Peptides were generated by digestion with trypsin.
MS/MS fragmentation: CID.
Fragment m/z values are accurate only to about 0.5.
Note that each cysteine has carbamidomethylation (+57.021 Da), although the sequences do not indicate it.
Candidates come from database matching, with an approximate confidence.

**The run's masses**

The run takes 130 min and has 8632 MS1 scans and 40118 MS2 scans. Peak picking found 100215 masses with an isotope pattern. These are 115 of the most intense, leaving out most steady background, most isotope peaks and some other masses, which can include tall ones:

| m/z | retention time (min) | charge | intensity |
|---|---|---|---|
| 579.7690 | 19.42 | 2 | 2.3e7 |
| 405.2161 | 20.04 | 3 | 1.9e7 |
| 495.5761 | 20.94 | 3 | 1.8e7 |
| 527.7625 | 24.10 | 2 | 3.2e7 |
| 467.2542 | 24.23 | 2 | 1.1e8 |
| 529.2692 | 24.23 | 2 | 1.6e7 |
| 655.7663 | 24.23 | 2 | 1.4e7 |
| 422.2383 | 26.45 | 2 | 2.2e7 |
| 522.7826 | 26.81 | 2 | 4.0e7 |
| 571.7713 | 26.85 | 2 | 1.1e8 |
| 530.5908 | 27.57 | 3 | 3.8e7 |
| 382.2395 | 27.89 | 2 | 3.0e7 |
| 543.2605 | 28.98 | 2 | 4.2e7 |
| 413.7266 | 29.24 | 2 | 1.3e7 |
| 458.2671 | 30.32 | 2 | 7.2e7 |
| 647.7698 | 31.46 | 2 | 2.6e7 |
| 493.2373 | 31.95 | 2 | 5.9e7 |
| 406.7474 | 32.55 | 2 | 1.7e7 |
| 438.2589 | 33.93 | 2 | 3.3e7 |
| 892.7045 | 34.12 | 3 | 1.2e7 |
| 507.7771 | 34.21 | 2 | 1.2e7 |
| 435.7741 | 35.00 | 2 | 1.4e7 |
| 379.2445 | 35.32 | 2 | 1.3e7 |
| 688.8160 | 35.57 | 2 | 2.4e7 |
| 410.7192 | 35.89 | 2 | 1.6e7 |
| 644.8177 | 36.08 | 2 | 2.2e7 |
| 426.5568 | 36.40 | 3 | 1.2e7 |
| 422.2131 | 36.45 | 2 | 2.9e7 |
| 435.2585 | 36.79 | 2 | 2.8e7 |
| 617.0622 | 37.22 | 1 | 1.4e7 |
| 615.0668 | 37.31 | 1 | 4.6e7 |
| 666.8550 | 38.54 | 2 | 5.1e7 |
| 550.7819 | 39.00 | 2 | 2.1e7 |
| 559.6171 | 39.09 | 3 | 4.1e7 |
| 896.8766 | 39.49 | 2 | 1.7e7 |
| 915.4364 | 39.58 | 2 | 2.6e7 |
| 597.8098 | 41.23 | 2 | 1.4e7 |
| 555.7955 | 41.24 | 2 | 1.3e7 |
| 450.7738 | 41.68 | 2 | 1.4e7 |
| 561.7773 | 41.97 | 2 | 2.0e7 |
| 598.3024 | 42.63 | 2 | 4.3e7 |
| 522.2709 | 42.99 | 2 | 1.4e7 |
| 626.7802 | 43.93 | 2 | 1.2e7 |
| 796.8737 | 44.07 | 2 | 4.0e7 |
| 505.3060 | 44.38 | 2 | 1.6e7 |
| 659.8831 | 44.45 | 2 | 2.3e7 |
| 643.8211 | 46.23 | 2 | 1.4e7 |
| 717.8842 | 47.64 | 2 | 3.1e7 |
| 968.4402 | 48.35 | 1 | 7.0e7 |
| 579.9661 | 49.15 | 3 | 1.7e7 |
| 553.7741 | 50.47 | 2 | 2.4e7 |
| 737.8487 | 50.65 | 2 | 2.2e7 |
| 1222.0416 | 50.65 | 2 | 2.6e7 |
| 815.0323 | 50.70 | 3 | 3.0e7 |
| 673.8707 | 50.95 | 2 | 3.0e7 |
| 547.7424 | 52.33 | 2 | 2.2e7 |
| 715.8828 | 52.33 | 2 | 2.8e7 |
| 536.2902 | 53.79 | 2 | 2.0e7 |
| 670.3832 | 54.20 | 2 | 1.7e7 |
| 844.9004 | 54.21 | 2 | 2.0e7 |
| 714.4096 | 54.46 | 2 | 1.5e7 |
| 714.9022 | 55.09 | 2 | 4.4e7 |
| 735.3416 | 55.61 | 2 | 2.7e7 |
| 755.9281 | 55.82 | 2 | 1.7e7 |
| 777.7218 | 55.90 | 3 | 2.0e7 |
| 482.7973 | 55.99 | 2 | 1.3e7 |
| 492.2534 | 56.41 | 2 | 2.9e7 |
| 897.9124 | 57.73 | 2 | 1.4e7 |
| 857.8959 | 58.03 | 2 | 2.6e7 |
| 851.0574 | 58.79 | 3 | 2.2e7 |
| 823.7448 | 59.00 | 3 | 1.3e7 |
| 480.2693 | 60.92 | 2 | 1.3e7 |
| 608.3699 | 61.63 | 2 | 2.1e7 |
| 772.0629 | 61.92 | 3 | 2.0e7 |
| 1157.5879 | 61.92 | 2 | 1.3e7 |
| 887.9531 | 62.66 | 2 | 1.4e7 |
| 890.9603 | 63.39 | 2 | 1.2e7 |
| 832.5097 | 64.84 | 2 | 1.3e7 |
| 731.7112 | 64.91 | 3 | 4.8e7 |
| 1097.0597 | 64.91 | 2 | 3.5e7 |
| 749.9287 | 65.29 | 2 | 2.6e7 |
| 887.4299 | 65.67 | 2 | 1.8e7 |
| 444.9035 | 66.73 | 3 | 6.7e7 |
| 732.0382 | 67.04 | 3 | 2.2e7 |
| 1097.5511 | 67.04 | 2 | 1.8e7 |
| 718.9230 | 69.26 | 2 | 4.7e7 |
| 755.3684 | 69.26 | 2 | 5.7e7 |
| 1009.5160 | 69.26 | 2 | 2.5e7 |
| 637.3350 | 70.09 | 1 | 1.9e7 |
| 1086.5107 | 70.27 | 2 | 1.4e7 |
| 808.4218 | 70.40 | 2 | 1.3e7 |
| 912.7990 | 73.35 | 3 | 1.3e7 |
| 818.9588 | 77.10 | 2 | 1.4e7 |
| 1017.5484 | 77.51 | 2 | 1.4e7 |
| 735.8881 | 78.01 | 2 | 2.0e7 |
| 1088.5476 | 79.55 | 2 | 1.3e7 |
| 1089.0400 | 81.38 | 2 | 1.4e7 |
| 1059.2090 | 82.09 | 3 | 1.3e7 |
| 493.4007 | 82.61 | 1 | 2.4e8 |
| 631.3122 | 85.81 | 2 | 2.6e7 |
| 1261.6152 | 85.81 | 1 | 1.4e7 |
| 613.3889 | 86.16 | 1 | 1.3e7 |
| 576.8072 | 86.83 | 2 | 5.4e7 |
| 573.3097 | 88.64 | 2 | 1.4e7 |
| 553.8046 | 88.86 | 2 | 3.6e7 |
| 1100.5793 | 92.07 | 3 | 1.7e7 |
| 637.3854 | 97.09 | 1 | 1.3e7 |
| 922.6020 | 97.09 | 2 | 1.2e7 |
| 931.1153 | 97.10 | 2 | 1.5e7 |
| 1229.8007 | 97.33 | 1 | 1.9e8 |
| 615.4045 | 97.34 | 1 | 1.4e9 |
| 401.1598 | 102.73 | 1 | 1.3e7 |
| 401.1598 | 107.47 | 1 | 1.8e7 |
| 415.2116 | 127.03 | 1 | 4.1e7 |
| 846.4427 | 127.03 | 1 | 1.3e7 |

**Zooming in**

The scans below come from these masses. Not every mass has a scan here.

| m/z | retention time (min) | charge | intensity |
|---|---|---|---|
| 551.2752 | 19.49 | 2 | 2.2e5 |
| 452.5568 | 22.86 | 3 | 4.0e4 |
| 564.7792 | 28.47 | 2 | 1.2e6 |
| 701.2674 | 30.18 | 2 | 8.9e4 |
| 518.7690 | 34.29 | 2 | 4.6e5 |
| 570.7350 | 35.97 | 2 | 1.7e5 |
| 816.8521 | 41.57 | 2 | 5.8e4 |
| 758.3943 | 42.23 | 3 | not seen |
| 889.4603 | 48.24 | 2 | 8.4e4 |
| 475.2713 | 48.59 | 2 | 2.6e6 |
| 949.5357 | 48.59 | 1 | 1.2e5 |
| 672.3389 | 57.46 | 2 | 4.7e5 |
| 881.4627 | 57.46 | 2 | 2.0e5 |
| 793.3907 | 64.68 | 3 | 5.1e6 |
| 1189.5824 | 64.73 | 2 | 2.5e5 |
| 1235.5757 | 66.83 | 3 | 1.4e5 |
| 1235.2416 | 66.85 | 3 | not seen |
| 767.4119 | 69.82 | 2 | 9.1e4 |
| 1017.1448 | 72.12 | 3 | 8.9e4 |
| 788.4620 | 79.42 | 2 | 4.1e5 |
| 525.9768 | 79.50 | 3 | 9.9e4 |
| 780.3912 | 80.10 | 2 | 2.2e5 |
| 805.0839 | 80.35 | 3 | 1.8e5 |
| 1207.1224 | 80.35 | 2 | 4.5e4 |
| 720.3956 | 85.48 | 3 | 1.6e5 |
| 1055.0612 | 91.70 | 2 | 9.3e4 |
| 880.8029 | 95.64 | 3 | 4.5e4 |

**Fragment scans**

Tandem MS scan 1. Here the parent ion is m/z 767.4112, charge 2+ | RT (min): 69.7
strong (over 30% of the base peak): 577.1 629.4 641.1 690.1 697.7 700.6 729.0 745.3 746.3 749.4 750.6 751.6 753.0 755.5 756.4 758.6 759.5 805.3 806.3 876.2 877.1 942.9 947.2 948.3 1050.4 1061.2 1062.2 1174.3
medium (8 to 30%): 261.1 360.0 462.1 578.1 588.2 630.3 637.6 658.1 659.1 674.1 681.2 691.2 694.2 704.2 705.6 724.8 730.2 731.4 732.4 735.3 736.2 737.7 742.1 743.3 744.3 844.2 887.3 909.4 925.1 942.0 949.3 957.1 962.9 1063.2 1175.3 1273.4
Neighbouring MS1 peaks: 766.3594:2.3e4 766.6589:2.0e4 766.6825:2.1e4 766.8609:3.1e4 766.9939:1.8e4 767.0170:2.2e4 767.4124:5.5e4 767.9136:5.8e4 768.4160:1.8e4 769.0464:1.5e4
Best hit: FLVLNAADLDIDSK
Match probability: 99%
Peaks accounted for:
b2: 261.1
b3: 360.0
y4: 462.1
y5: 577.1
b6-NH3: 641.1
b6: 658.1
y6: 690.1
b7: 729.0
precursor-H2O++: 758.6
y7: 805.3
b8: 844.2
y8: 876.2
y8 13C: 877.1
y9: 947.2
b9: 957.1
y10: 1061.2
y10 13C: 1062.2
y11: 1174.3
y11 13C: 1175.3
y12: 1273.4

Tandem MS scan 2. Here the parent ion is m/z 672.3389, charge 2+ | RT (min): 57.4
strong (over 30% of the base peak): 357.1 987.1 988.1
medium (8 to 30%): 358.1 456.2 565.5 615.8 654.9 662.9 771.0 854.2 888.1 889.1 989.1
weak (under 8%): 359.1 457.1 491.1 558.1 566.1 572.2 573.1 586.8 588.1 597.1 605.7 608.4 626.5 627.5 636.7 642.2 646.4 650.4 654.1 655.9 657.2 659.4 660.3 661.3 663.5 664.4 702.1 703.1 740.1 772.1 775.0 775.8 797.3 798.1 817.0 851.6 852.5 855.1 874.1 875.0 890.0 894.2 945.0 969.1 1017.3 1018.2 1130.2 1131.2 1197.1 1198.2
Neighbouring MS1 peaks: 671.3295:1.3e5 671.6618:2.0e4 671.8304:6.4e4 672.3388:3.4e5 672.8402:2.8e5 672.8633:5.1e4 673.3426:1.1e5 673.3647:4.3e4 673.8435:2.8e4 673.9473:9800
Best hit: LAGDESEDVAPLK
Match probability: 45%
Peaks accounted for:
y3 or b4: 357.1
y12++: 615.8
y6: 642.2
precursor-H2O++: 662.9
b7: 702.1
y7: 771.0
y7 13C: 772.1
b8: 817.0
a9: 888.1
y9 or b10: 987.1

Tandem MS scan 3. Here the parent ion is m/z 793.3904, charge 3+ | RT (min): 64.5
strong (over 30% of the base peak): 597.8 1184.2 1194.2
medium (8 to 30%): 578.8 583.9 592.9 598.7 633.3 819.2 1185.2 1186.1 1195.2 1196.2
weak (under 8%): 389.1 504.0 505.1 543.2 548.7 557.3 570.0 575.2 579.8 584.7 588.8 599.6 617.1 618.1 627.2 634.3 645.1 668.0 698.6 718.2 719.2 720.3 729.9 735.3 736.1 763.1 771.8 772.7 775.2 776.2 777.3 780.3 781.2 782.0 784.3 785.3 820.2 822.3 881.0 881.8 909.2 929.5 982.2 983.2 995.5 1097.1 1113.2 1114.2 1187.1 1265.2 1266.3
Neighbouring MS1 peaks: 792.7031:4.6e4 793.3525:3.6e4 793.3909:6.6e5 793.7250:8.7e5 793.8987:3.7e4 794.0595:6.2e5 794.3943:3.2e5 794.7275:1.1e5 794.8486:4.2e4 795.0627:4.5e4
Best hit: IKDNFYQGFAPDYTTIDLEK
Match probability: 99%
Peaks accounted for:
y4: 504.0
b10-H2O++ or b10-NH3++: 583.9
b10++: 592.9
y10++: 597.8
y5: 617.1
b5: 618.1
y11++: 633.3
y6: 718.2
y6 13C: 719.2
y13++: 735.3
b6-H2O: 763.1
b13++: 780.3
y7: 819.2
b7: 909.2
y8: 982.2
y8 13C: 983.2
y9: 1097.1
b9: 1113.2
b9 13C: 1114.2
b10: 1184.2
b10 13C: 1185.2
y10: 1194.2
y10 13C: 1195.2

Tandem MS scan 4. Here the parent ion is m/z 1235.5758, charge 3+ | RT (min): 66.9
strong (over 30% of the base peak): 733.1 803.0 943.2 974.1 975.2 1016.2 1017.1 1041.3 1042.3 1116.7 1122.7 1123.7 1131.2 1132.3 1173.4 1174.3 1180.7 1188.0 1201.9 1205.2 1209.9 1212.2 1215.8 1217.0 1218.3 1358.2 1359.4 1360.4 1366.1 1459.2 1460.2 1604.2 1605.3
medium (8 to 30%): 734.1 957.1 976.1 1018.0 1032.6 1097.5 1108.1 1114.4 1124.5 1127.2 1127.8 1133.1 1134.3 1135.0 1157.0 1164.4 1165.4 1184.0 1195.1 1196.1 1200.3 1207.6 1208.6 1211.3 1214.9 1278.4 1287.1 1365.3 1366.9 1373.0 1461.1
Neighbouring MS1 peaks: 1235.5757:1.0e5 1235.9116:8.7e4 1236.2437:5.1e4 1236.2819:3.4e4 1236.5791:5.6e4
Best hit: APYQNTQGNPGESDPNNTTIFVGGLDPSVSDDQLR isolated at M+1
Match probability: 60%
Next best: APYQNTQGNPGESDPNNTTIFVGGLDPSVSDDQ[Deamidated]LR (5%)
Peaks accounted for under the best match:
y6: 733.1
y6 13C: 734.1
b7 or y15++: 803.0
b18++: 943.2
b9-NH3: 957.1
b9: 974.1
b9 13C: 975.2
y9: 1016.2
y19++: 1017.1
y21++: 1122.7
b21++: 1123.7
y10: 1131.2
y10 13C: 1132.3
b22-H2O++: 1164.4
b22++: 1173.4
y22++: 1180.7
b23++: 1201.9
y23-H2O++: 1214.9
b25++: 1287.1
y13: 1358.2
y26++: 1365.3
b14: 1459.2

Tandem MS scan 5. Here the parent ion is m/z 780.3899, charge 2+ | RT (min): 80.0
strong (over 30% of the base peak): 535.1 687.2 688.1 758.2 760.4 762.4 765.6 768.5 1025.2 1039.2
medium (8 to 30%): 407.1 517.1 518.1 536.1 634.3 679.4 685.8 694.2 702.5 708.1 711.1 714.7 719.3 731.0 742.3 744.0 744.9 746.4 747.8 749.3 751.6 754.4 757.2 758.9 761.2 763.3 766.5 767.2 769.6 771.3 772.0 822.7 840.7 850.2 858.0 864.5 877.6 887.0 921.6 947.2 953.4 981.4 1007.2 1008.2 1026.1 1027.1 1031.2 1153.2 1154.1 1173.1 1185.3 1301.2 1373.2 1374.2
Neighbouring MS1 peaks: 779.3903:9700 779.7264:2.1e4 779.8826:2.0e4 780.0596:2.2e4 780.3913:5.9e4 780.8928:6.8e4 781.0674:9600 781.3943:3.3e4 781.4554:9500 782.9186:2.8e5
Best hit: SVSNFDEFVQFLK
Match probability: 95%
Peaks accounted for:
y3: 407.1
b5-H2O or y4-H2O: 517.1
b5-NH3 or y4-NH3: 518.1
b5 or y4: 535.1
y5: 634.3
y11++: 687.2
b7-H2O: 761.2
precursor-H2O++: 771.3
b9-H2O or y8-H2O: 1007.2
b9-NH3 or y8-NH3: 1008.2
y8 or b9: 1025.2
b10: 1153.2
b10 13C: 1154.1

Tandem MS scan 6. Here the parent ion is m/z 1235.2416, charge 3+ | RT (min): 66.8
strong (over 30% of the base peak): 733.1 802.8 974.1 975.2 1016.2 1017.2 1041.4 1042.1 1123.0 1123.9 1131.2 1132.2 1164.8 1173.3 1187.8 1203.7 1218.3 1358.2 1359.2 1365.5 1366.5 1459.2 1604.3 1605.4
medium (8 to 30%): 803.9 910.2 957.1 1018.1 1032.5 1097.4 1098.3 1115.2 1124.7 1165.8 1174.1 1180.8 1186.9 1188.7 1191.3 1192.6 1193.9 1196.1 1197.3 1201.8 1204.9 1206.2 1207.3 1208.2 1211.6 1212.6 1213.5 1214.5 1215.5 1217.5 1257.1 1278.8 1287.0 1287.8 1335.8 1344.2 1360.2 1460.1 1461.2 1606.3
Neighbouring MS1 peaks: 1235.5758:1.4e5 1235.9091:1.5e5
Best hit: APYQNTQGNPGESDPNNTTIFVGGLDPSVSDDQLR
Match probability: 90%
Peaks accounted for:
y6: 733.1
y17++: 910.2
b9-NH3: 957.1
b9: 974.1
b9 13C: 975.2
y9: 1016.2
b20-H2O++: 1041.4
y21++: 1123.0
b21++: 1123.9
y10: 1131.2
y10 13C: 1132.2
b22++: 1173.3
y22++: 1180.8
b23++: 1201.8
b12: 1257.1
b25++: 1287.0
b13 or b26++: 1344.2
y13: 1358.2
y13 13C: 1359.2
y26++: 1365.5
b14: 1459.2
b14 13C: 1460.1
y15: 1604.3
y15 13C: 1605.4

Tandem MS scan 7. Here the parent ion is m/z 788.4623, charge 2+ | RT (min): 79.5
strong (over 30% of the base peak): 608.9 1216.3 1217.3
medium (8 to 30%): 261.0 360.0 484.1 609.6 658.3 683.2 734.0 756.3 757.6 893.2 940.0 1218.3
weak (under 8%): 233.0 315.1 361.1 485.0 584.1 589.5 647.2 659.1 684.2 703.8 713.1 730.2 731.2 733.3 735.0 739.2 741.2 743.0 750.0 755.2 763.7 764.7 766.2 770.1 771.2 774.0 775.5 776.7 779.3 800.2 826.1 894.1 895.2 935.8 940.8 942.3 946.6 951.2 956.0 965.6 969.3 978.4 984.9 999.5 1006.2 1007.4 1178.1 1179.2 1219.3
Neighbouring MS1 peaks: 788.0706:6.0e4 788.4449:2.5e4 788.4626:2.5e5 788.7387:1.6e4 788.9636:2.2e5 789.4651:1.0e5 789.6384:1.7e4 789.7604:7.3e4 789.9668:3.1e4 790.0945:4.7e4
Best hit: no confident match

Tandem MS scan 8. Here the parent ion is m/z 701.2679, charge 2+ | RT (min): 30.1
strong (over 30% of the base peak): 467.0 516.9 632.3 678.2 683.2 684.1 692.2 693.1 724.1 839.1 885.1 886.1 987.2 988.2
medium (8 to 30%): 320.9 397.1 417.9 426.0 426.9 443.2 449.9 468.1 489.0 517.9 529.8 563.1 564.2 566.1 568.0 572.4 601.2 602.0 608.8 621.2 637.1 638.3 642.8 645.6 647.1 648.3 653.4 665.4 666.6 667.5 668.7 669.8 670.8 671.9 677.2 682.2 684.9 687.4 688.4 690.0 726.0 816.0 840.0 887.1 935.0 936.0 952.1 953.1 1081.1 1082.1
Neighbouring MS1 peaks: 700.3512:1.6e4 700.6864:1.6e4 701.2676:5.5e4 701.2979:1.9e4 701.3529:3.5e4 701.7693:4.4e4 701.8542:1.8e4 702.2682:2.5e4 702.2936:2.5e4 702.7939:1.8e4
Best hit: CCELDSAVCCK
Match probability: 99%
Peaks accounted for:
b2: 320.9
b3: 449.9
y3: 467.0
y3 13C: 468.1
b4: 563.1
y4: 566.1
y10++: 621.2
y5: 637.1
y5 13C: 638.3
precursor-H2O++: 692.2
y6: 724.1
y7: 839.1
y7 13C: 840.0

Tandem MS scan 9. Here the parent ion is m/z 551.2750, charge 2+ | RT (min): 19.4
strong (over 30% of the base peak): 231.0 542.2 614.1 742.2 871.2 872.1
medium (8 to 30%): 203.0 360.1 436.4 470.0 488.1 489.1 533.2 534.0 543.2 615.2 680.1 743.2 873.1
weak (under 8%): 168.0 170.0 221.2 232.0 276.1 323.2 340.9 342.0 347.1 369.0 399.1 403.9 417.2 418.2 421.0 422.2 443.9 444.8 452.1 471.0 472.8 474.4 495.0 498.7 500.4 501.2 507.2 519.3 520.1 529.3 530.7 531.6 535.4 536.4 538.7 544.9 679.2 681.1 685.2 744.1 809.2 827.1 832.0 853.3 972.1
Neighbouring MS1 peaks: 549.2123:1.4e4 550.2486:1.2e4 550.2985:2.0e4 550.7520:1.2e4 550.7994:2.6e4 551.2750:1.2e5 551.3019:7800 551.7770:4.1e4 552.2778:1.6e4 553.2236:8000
Best hit: TEEGAPVAAEK
Match probability: 99%
Peaks accounted for:
a2: 203.0
b2: 231.0
y2: 276.1
y3: 347.1
b3: 360.1
b4-H2O: 399.1
b4: 417.2
y4: 418.2
y9++: 436.4
b5-H2O: 470.0
b5-H2O 13C: 471.0
b5: 488.1
b5 13C: 489.1
precursor-H2O++: 542.2
y6: 614.1
y6 13C: 615.2
y7: 685.2
y8: 742.2
y8 13C: 743.2
y9-H2O: 853.3
y9: 871.2
y9 13C: 872.1

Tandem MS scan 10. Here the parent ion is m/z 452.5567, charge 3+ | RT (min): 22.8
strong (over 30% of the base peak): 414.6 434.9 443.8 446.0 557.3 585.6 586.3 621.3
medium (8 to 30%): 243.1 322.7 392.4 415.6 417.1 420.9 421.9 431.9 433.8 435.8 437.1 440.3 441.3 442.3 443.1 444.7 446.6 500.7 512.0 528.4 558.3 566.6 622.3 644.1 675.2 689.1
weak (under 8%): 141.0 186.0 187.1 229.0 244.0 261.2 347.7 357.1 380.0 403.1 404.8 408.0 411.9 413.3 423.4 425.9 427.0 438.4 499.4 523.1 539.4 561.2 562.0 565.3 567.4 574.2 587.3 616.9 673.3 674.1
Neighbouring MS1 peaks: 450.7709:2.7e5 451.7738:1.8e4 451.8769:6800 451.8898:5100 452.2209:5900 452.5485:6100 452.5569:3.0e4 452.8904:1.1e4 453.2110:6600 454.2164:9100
Best hit: GGAGGADASESLHVK
Match probability: 98%
Peaks accounted for:
b3: 186.0
b4: 243.1
b9++: 322.7
y13+++: 414.6
y14+++: 433.8
precursor-H2O+++: 446.6
b8 or y11++: 557.3
y12++: 585.6
y13++: 621.3
b9: 644.1

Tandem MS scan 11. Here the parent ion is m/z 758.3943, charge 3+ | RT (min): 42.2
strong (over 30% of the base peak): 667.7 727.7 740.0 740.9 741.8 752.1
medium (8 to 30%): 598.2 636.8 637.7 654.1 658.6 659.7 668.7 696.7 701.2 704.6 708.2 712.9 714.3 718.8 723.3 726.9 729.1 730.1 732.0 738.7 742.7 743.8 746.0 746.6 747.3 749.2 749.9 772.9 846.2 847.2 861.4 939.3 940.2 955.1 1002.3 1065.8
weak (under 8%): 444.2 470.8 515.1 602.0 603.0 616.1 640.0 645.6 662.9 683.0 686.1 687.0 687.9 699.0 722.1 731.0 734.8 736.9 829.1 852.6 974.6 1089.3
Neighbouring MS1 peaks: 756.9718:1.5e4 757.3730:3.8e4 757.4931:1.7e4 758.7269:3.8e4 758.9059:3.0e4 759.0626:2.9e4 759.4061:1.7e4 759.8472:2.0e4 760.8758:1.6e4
Best hit: YNSPHPTLADHTPILTAPATR
Match probability: 90%
Peaks accounted for:
y6-H2O: 598.2
b12++: 667.7
b14++: 772.9
y18++ or b18-H2O++: 955.1

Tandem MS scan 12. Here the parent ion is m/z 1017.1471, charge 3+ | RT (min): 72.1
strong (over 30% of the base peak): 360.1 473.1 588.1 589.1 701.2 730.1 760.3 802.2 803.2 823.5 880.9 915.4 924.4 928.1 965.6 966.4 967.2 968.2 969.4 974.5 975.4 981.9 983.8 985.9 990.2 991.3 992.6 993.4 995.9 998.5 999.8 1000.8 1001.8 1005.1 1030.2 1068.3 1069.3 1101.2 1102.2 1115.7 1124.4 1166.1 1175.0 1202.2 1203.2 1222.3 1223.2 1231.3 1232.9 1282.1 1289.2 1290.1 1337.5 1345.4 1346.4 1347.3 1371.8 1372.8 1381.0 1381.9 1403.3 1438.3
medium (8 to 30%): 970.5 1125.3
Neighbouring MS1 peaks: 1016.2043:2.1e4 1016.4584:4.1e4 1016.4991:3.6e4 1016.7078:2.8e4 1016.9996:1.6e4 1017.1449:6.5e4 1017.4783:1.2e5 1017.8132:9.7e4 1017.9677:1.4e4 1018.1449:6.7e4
Best hit: M[Oxidation]VAHGPSFCDITWGAGGSTADLTLDIANR
Match probability: 99%
Peaks accounted for:
y3: 360.1
y4: 473.1
y5: 588.1
y5 13C: 589.1
y6: 701.2
y7: 802.2
y7 13C: 803.2
b15++: 823.5
b17++: 880.9
y8: 915.4
b18++: 924.4
y19++: 966.4
y9: 1030.2
b22++: 1124.4
b23++: 1175.0
y11: 1202.2
b11 or b24++: 1231.3
b26++: 1345.4
y13: 1346.4
y13 13C: 1347.3
b27++: 1381.0
b28++: 1438.3

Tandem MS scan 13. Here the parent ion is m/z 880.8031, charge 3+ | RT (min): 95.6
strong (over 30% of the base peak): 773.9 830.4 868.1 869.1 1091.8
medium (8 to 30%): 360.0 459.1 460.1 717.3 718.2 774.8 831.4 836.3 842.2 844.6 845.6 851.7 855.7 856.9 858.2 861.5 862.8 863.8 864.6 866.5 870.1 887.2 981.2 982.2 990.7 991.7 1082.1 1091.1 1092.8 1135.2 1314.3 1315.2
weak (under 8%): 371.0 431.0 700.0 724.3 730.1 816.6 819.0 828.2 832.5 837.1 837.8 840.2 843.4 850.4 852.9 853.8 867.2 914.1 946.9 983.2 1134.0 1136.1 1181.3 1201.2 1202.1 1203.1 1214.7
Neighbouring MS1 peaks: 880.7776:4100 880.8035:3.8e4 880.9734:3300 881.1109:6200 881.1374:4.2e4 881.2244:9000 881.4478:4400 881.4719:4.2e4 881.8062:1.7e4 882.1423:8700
Best hit: VIFVPDYNVSVAELLIPASELSQH
Match probability: 90%
Peaks accounted for:
b3: 360.0
y3: 371.0
b4: 459.1
y6: 700.0
b13++: 717.3
b14++: 773.9
b15++: 830.4
y8: 868.1
y8 13C: 869.1
b16++: 887.2
y9: 981.2
y9 13C: 982.2
y20++: 1091.8
b21++: 1135.2
y22++: 1214.7

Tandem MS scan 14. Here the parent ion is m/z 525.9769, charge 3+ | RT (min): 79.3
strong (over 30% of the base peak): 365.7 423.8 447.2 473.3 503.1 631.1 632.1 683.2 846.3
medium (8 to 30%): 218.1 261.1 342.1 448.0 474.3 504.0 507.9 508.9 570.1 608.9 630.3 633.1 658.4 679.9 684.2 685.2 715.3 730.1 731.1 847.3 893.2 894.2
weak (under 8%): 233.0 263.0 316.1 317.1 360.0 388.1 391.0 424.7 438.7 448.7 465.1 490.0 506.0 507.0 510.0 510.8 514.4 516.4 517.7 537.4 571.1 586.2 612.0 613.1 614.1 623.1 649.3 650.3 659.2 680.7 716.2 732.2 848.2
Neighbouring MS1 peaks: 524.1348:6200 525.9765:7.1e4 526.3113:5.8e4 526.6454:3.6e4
Best hit: FLVPIIYVQDAVAK
Match probability: 99%
Peaks accounted for:
y2: 218.1
b6++ or b3-H2O: 342.1
b3: 360.0
y7++: 365.7
y4: 388.1
b7++: 423.8
y8++: 447.2
b8++: 473.3
y5: 503.1
b5: 570.1
b5 13C: 571.1
y11++: 608.9
y6-H2O: 613.1
b11++: 630.3
y6: 631.1
y6 13C: 632.1
y12++: 658.4
b12++: 679.9
b6: 683.2
b6 13C: 684.2
b13++ or y13++: 715.3
y7: 730.1
y7 13C: 731.1
b7: 846.3
b7 13C: 847.3
y8: 893.2
y8 13C: 894.2

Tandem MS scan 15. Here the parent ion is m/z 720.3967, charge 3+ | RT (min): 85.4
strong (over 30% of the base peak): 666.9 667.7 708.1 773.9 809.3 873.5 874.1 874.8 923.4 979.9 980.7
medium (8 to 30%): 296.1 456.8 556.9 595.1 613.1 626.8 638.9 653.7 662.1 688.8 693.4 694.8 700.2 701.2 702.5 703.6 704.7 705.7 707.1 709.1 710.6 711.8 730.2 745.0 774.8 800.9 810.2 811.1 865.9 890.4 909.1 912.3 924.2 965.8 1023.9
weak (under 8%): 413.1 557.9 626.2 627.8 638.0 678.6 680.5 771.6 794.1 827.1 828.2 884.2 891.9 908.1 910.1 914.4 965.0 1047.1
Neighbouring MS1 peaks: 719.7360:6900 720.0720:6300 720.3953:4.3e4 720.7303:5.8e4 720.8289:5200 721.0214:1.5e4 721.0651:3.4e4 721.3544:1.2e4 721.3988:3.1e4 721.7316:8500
Best hit: ISLVEALTGYTVHLTTLDGR
Match probability: 99%
Peaks accounted for:
b3-H2O: 296.1
y8++: 456.8
y10++: 556.9
y12++: 666.9
y14++: 773.9
y15++: 809.3
y16++: 874.1
y8: 912.3
y17++: 923.4
y18++: 979.9
y19++: 1023.9

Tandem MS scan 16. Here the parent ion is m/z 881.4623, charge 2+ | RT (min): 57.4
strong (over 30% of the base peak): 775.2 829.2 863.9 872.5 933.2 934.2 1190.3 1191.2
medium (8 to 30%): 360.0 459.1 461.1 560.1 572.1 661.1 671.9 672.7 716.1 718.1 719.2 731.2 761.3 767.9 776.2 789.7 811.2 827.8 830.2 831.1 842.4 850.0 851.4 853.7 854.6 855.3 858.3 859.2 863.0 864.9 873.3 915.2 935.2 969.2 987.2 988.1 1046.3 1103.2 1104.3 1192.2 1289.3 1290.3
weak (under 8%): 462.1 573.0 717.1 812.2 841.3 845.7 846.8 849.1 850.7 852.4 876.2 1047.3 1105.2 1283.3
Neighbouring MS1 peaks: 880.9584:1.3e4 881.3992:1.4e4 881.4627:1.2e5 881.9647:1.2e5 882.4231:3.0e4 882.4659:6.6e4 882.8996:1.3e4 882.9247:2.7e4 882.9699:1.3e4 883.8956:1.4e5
Best hit: IDMLVSGIGTGGTVTGAGR
Match probability: 99%
Peaks accounted for:
y4 or b3: 360.0
y5: 461.1
y5 13C: 462.1
y6: 560.1
b5: 572.1
b5 13C: 573.0
y7: 661.1
b7: 716.1
b7 13C: 717.1
y8: 718.1
y8 13C: 719.2
y9: 775.2
y9 13C: 776.2
b8-H2O: 811.2
b8: 829.2
b8 13C: 830.2
y10-H2O or a9: 858.3
precursor-H2O++: 872.5
y10: 876.2
y11-H2O: 915.2
y11: 933.2
y11 13C: 934.2
b10-H2O: 969.2
b10: 987.2
y12: 1046.3
y12 13C: 1047.3
y13: 1103.2
y13 13C: 1104.3
y14: 1190.3
y14 13C: 1191.2
b14-H2O: 1283.3

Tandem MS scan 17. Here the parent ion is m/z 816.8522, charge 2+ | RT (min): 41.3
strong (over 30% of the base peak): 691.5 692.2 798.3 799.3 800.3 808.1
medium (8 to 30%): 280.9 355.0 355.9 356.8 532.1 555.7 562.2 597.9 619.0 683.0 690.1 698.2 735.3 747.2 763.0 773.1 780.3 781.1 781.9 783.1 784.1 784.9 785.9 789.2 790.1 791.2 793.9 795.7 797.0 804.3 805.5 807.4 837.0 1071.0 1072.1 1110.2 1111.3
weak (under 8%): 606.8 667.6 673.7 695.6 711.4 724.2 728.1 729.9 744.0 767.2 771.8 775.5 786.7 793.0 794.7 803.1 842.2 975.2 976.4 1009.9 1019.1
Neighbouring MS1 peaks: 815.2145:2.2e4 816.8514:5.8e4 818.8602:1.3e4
Best hit: YSPDVSM[Oxidation]FASGDANR
Match probability: 90%
Peaks accounted for:
y5: 532.1
b5: 562.2
y13++: 692.2
y14++: 735.3
precursor-H2O++: 808.1

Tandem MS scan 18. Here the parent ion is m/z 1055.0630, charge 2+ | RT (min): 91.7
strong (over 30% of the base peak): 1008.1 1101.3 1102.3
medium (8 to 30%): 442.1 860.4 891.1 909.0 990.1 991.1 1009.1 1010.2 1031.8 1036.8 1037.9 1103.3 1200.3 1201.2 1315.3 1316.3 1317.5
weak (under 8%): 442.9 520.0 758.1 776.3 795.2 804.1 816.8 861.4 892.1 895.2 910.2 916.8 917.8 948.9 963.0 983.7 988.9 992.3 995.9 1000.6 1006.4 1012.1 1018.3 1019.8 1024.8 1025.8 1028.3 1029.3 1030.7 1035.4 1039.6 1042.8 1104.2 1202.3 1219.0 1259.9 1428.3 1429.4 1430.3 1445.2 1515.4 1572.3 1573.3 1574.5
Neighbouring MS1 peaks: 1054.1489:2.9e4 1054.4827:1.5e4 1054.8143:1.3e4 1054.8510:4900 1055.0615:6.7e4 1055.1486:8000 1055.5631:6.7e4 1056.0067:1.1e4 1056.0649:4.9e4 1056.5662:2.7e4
Best hit: EFLFGSLDVPLSNLETSLK
Match probability: 99%
Peaks accounted for:
y14++: 758.1
y7: 804.1
y16++: 860.4
y8 or b8-H2O: 891.1
b8: 909.0
b8 13C: 910.2
y17++: 916.8
b9-H2O or y18++: 990.1
b9: 1008.1
b9 13C: 1009.1
y10: 1101.3
y10 13C: 1102.3
y11 or b11-H2O: 1200.3
y12: 1315.3
y12 13C: 1316.3

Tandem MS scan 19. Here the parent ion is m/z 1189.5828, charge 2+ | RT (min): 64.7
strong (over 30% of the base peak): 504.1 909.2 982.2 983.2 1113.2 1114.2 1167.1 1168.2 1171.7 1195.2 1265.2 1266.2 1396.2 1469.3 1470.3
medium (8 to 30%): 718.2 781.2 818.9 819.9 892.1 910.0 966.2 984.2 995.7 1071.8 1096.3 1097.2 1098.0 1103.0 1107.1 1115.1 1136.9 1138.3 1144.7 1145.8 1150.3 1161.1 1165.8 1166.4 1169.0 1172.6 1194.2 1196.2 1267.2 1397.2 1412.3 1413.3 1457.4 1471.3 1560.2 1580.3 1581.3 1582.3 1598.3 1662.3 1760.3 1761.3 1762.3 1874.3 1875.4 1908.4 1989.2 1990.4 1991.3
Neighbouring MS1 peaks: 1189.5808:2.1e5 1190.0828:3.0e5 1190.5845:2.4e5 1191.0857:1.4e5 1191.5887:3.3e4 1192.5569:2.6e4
Same neutral mass as scan 3, in a different charge state and at about the same time. The peaks in common include that scan's b7, b9, y4, y6, y8, y9 and y10.
Best hit: IKDNFYQGFAPDYTTIDLEK
Match probability: 99%
Peaks accounted for:
y4: 504.1
y6: 718.2
b6: 781.2
b7-NH3: 892.1
b7: 909.2
b7 13C: 910.0
b8: 966.2
y8: 982.2
y8 13C: 983.2
b9-NH3: 1096.3
y9: 1097.2
y9 13C: 1098.0
b9: 1113.2
b9 13C: 1114.2
y10: 1194.2
y11: 1265.2
y11 13C: 1266.2
b12: 1396.2
b12 13C: 1397.2
y12: 1412.3
y12 13C: 1413.3
y13: 1469.3
y13 13C: 1470.3

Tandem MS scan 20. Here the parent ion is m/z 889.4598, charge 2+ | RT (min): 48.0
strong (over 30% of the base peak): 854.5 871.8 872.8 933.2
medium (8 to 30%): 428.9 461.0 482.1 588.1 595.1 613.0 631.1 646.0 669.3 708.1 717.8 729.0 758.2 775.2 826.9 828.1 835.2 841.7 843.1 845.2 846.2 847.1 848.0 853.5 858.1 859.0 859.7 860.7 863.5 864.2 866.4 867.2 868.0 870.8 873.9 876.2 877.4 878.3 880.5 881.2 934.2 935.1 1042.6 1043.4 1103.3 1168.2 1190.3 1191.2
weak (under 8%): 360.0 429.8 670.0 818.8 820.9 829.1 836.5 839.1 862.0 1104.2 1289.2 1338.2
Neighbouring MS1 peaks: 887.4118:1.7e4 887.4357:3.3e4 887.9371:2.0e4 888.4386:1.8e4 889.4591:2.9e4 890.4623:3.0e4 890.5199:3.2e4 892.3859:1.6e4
Relative to scan 16, the neutral mass is about 15.99 Da heavier. Shared peaks include that scan's y5, y9, y10, y11, y13 and y14. Shifted by that mass: scan 16's b5 to 588.1, b8 to 845.2.
Best hit: IDM[Oxidation]LVSGIGTGGTVTGAGR
Match probability: 90%
Peaks accounted for:
y4: 360.0
y5: 461.0
b5: 588.1
y9: 775.2
b8: 845.2
y10: 876.2
y11: 933.2
y11 13C: 934.2
y13: 1103.3
y13 13C: 1104.2
y14: 1190.3
y14 13C: 1191.2

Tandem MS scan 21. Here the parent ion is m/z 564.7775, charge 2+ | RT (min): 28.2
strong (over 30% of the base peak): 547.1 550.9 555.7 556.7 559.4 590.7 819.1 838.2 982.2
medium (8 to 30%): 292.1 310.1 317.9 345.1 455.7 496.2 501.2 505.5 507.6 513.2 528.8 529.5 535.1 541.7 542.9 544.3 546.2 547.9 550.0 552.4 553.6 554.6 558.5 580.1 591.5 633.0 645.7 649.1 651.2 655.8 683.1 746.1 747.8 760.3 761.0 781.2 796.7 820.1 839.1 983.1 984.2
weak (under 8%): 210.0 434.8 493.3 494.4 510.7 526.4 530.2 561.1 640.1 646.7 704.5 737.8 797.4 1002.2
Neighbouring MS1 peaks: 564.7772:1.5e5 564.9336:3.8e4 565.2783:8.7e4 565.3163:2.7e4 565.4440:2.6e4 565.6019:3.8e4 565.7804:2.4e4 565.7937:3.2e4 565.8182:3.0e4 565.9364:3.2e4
Best hit: RPESYWYK
Match probability: 90%
Peaks accounted for:
y2-H2O: 292.1
y2: 310.1
y3: 496.2
precursor-H2O++: 555.7
b5: 633.0
y5: 746.1
b6: 819.1
b6 13C: 820.1
b7: 982.2
b7 13C: 983.1

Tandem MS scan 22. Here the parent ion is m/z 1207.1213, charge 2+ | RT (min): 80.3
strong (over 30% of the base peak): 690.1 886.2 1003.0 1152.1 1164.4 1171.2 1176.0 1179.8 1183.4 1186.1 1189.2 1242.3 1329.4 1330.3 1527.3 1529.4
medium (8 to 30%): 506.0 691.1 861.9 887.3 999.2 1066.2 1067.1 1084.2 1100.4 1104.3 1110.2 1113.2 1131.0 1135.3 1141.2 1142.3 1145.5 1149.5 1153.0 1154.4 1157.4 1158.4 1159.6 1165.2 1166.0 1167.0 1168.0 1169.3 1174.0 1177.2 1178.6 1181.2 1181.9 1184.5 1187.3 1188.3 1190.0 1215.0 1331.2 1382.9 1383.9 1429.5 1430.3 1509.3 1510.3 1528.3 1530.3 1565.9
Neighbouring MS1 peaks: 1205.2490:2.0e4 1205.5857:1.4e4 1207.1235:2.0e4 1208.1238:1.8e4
Best hit: AVGEDILDATVSENLPVLATEEK
Match probability: 90%
Peaks accounted for:
y4: 506.0
y6: 690.1
y6 13C: 691.1
y8: 886.2
y8 13C: 887.3
y9: 999.2
b11-H2O: 1066.2
b11-H2O 13C: 1067.1
b11: 1084.2
y10: 1113.2
b12: 1171.2
y11: 1242.3
y12: 1329.4
y12 13C: 1330.3
b15-H2O: 1509.3
b15-H2O 13C: 1510.3
b15: 1527.3
b15 13C: 1528.3
y14: 1529.4
y14 13C: 1530.3

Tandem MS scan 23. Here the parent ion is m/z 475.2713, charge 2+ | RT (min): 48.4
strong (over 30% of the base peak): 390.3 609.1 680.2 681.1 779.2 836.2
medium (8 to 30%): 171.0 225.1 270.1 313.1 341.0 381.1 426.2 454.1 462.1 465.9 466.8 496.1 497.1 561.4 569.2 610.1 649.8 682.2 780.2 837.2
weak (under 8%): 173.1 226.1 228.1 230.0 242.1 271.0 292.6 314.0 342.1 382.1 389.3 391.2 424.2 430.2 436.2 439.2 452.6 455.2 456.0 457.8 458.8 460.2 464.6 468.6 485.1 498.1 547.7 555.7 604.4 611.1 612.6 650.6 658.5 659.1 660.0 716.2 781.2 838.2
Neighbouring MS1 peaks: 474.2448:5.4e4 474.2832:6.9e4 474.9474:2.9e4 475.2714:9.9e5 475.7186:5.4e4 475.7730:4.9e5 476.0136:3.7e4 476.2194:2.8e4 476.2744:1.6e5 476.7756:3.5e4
Best hit: IGVAIDFSK
Match probability: 99%
Peaks accounted for:
b2: 171.0
a3: 242.1
b3: 270.1
a4: 313.1
b4: 341.0
y3: 381.1
y3 13C: 382.1
y7++: 390.3
a5: 426.2
b5-H2O: 436.2
b5: 454.1
b5 13C: 455.2
y4: 496.1
y4 13C: 497.1
b6: 569.2
y5: 609.1
y5 13C: 610.1
y6: 680.2
y6 13C: 681.1
b7: 716.2
y7: 779.2
y7 13C: 780.2
y8: 836.2
y8 13C: 837.2

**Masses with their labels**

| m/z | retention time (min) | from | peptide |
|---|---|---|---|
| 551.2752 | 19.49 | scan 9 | TEEGAPVAAEK |
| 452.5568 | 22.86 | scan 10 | GGAGGADASESLHVK |
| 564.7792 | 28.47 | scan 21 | RPESYWYK |
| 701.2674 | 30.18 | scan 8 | CCELDSAVCCK |
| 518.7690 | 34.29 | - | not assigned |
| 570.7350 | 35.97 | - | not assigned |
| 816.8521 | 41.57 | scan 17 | YSPDVSM[Oxidation]FASGDANR |
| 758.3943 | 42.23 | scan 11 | YNSPHPTLADHTPILTAPATR |
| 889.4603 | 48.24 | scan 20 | IDM[Oxidation]LVSGIGTGGTVTGAGR |
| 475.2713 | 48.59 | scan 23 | IGVAIDFSK |
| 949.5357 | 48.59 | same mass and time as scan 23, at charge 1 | IGVAIDFSK |
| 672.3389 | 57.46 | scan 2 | LAGDESEDVAPLK (only a guess) |
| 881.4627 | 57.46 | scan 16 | IDMLVSGIGTGGTVTGAGR |
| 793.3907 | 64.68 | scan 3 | IKDNFYQGFAPDYTTIDLEK |
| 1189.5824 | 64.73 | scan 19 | IKDNFYQGFAPDYTTIDLEK |
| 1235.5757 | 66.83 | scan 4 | APYQNTQGNPGESDPNNTTIFVGGLDPSVSDDQLR isolated at M+1 (uncertain) |
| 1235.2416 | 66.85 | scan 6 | APYQNTQGNPGESDPNNTTIFVGGLDPSVSDDQLR |
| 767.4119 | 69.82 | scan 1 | FLVLNAADLDIDSK |
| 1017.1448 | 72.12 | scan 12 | M[Oxidation]VAHGPSFCDITWGAGGSTADLTLDIANR |
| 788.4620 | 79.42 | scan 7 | not assigned |
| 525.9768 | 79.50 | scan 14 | FLVPIIYVQDAVAK |
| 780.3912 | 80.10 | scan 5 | SVSNFDEFVQFLK |
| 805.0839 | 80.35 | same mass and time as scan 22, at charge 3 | AVGEDILDATVSENLPVLATEEK |
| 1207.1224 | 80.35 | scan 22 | AVGEDILDATVSENLPVLATEEK |
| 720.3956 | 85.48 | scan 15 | ISLVEALTGYTVHLTTLDGR |
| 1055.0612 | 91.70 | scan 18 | EFLFGSLDVPLSNLETSLK |
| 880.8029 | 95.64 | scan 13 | VIFVPDYNVSVAELLIPASELSQH |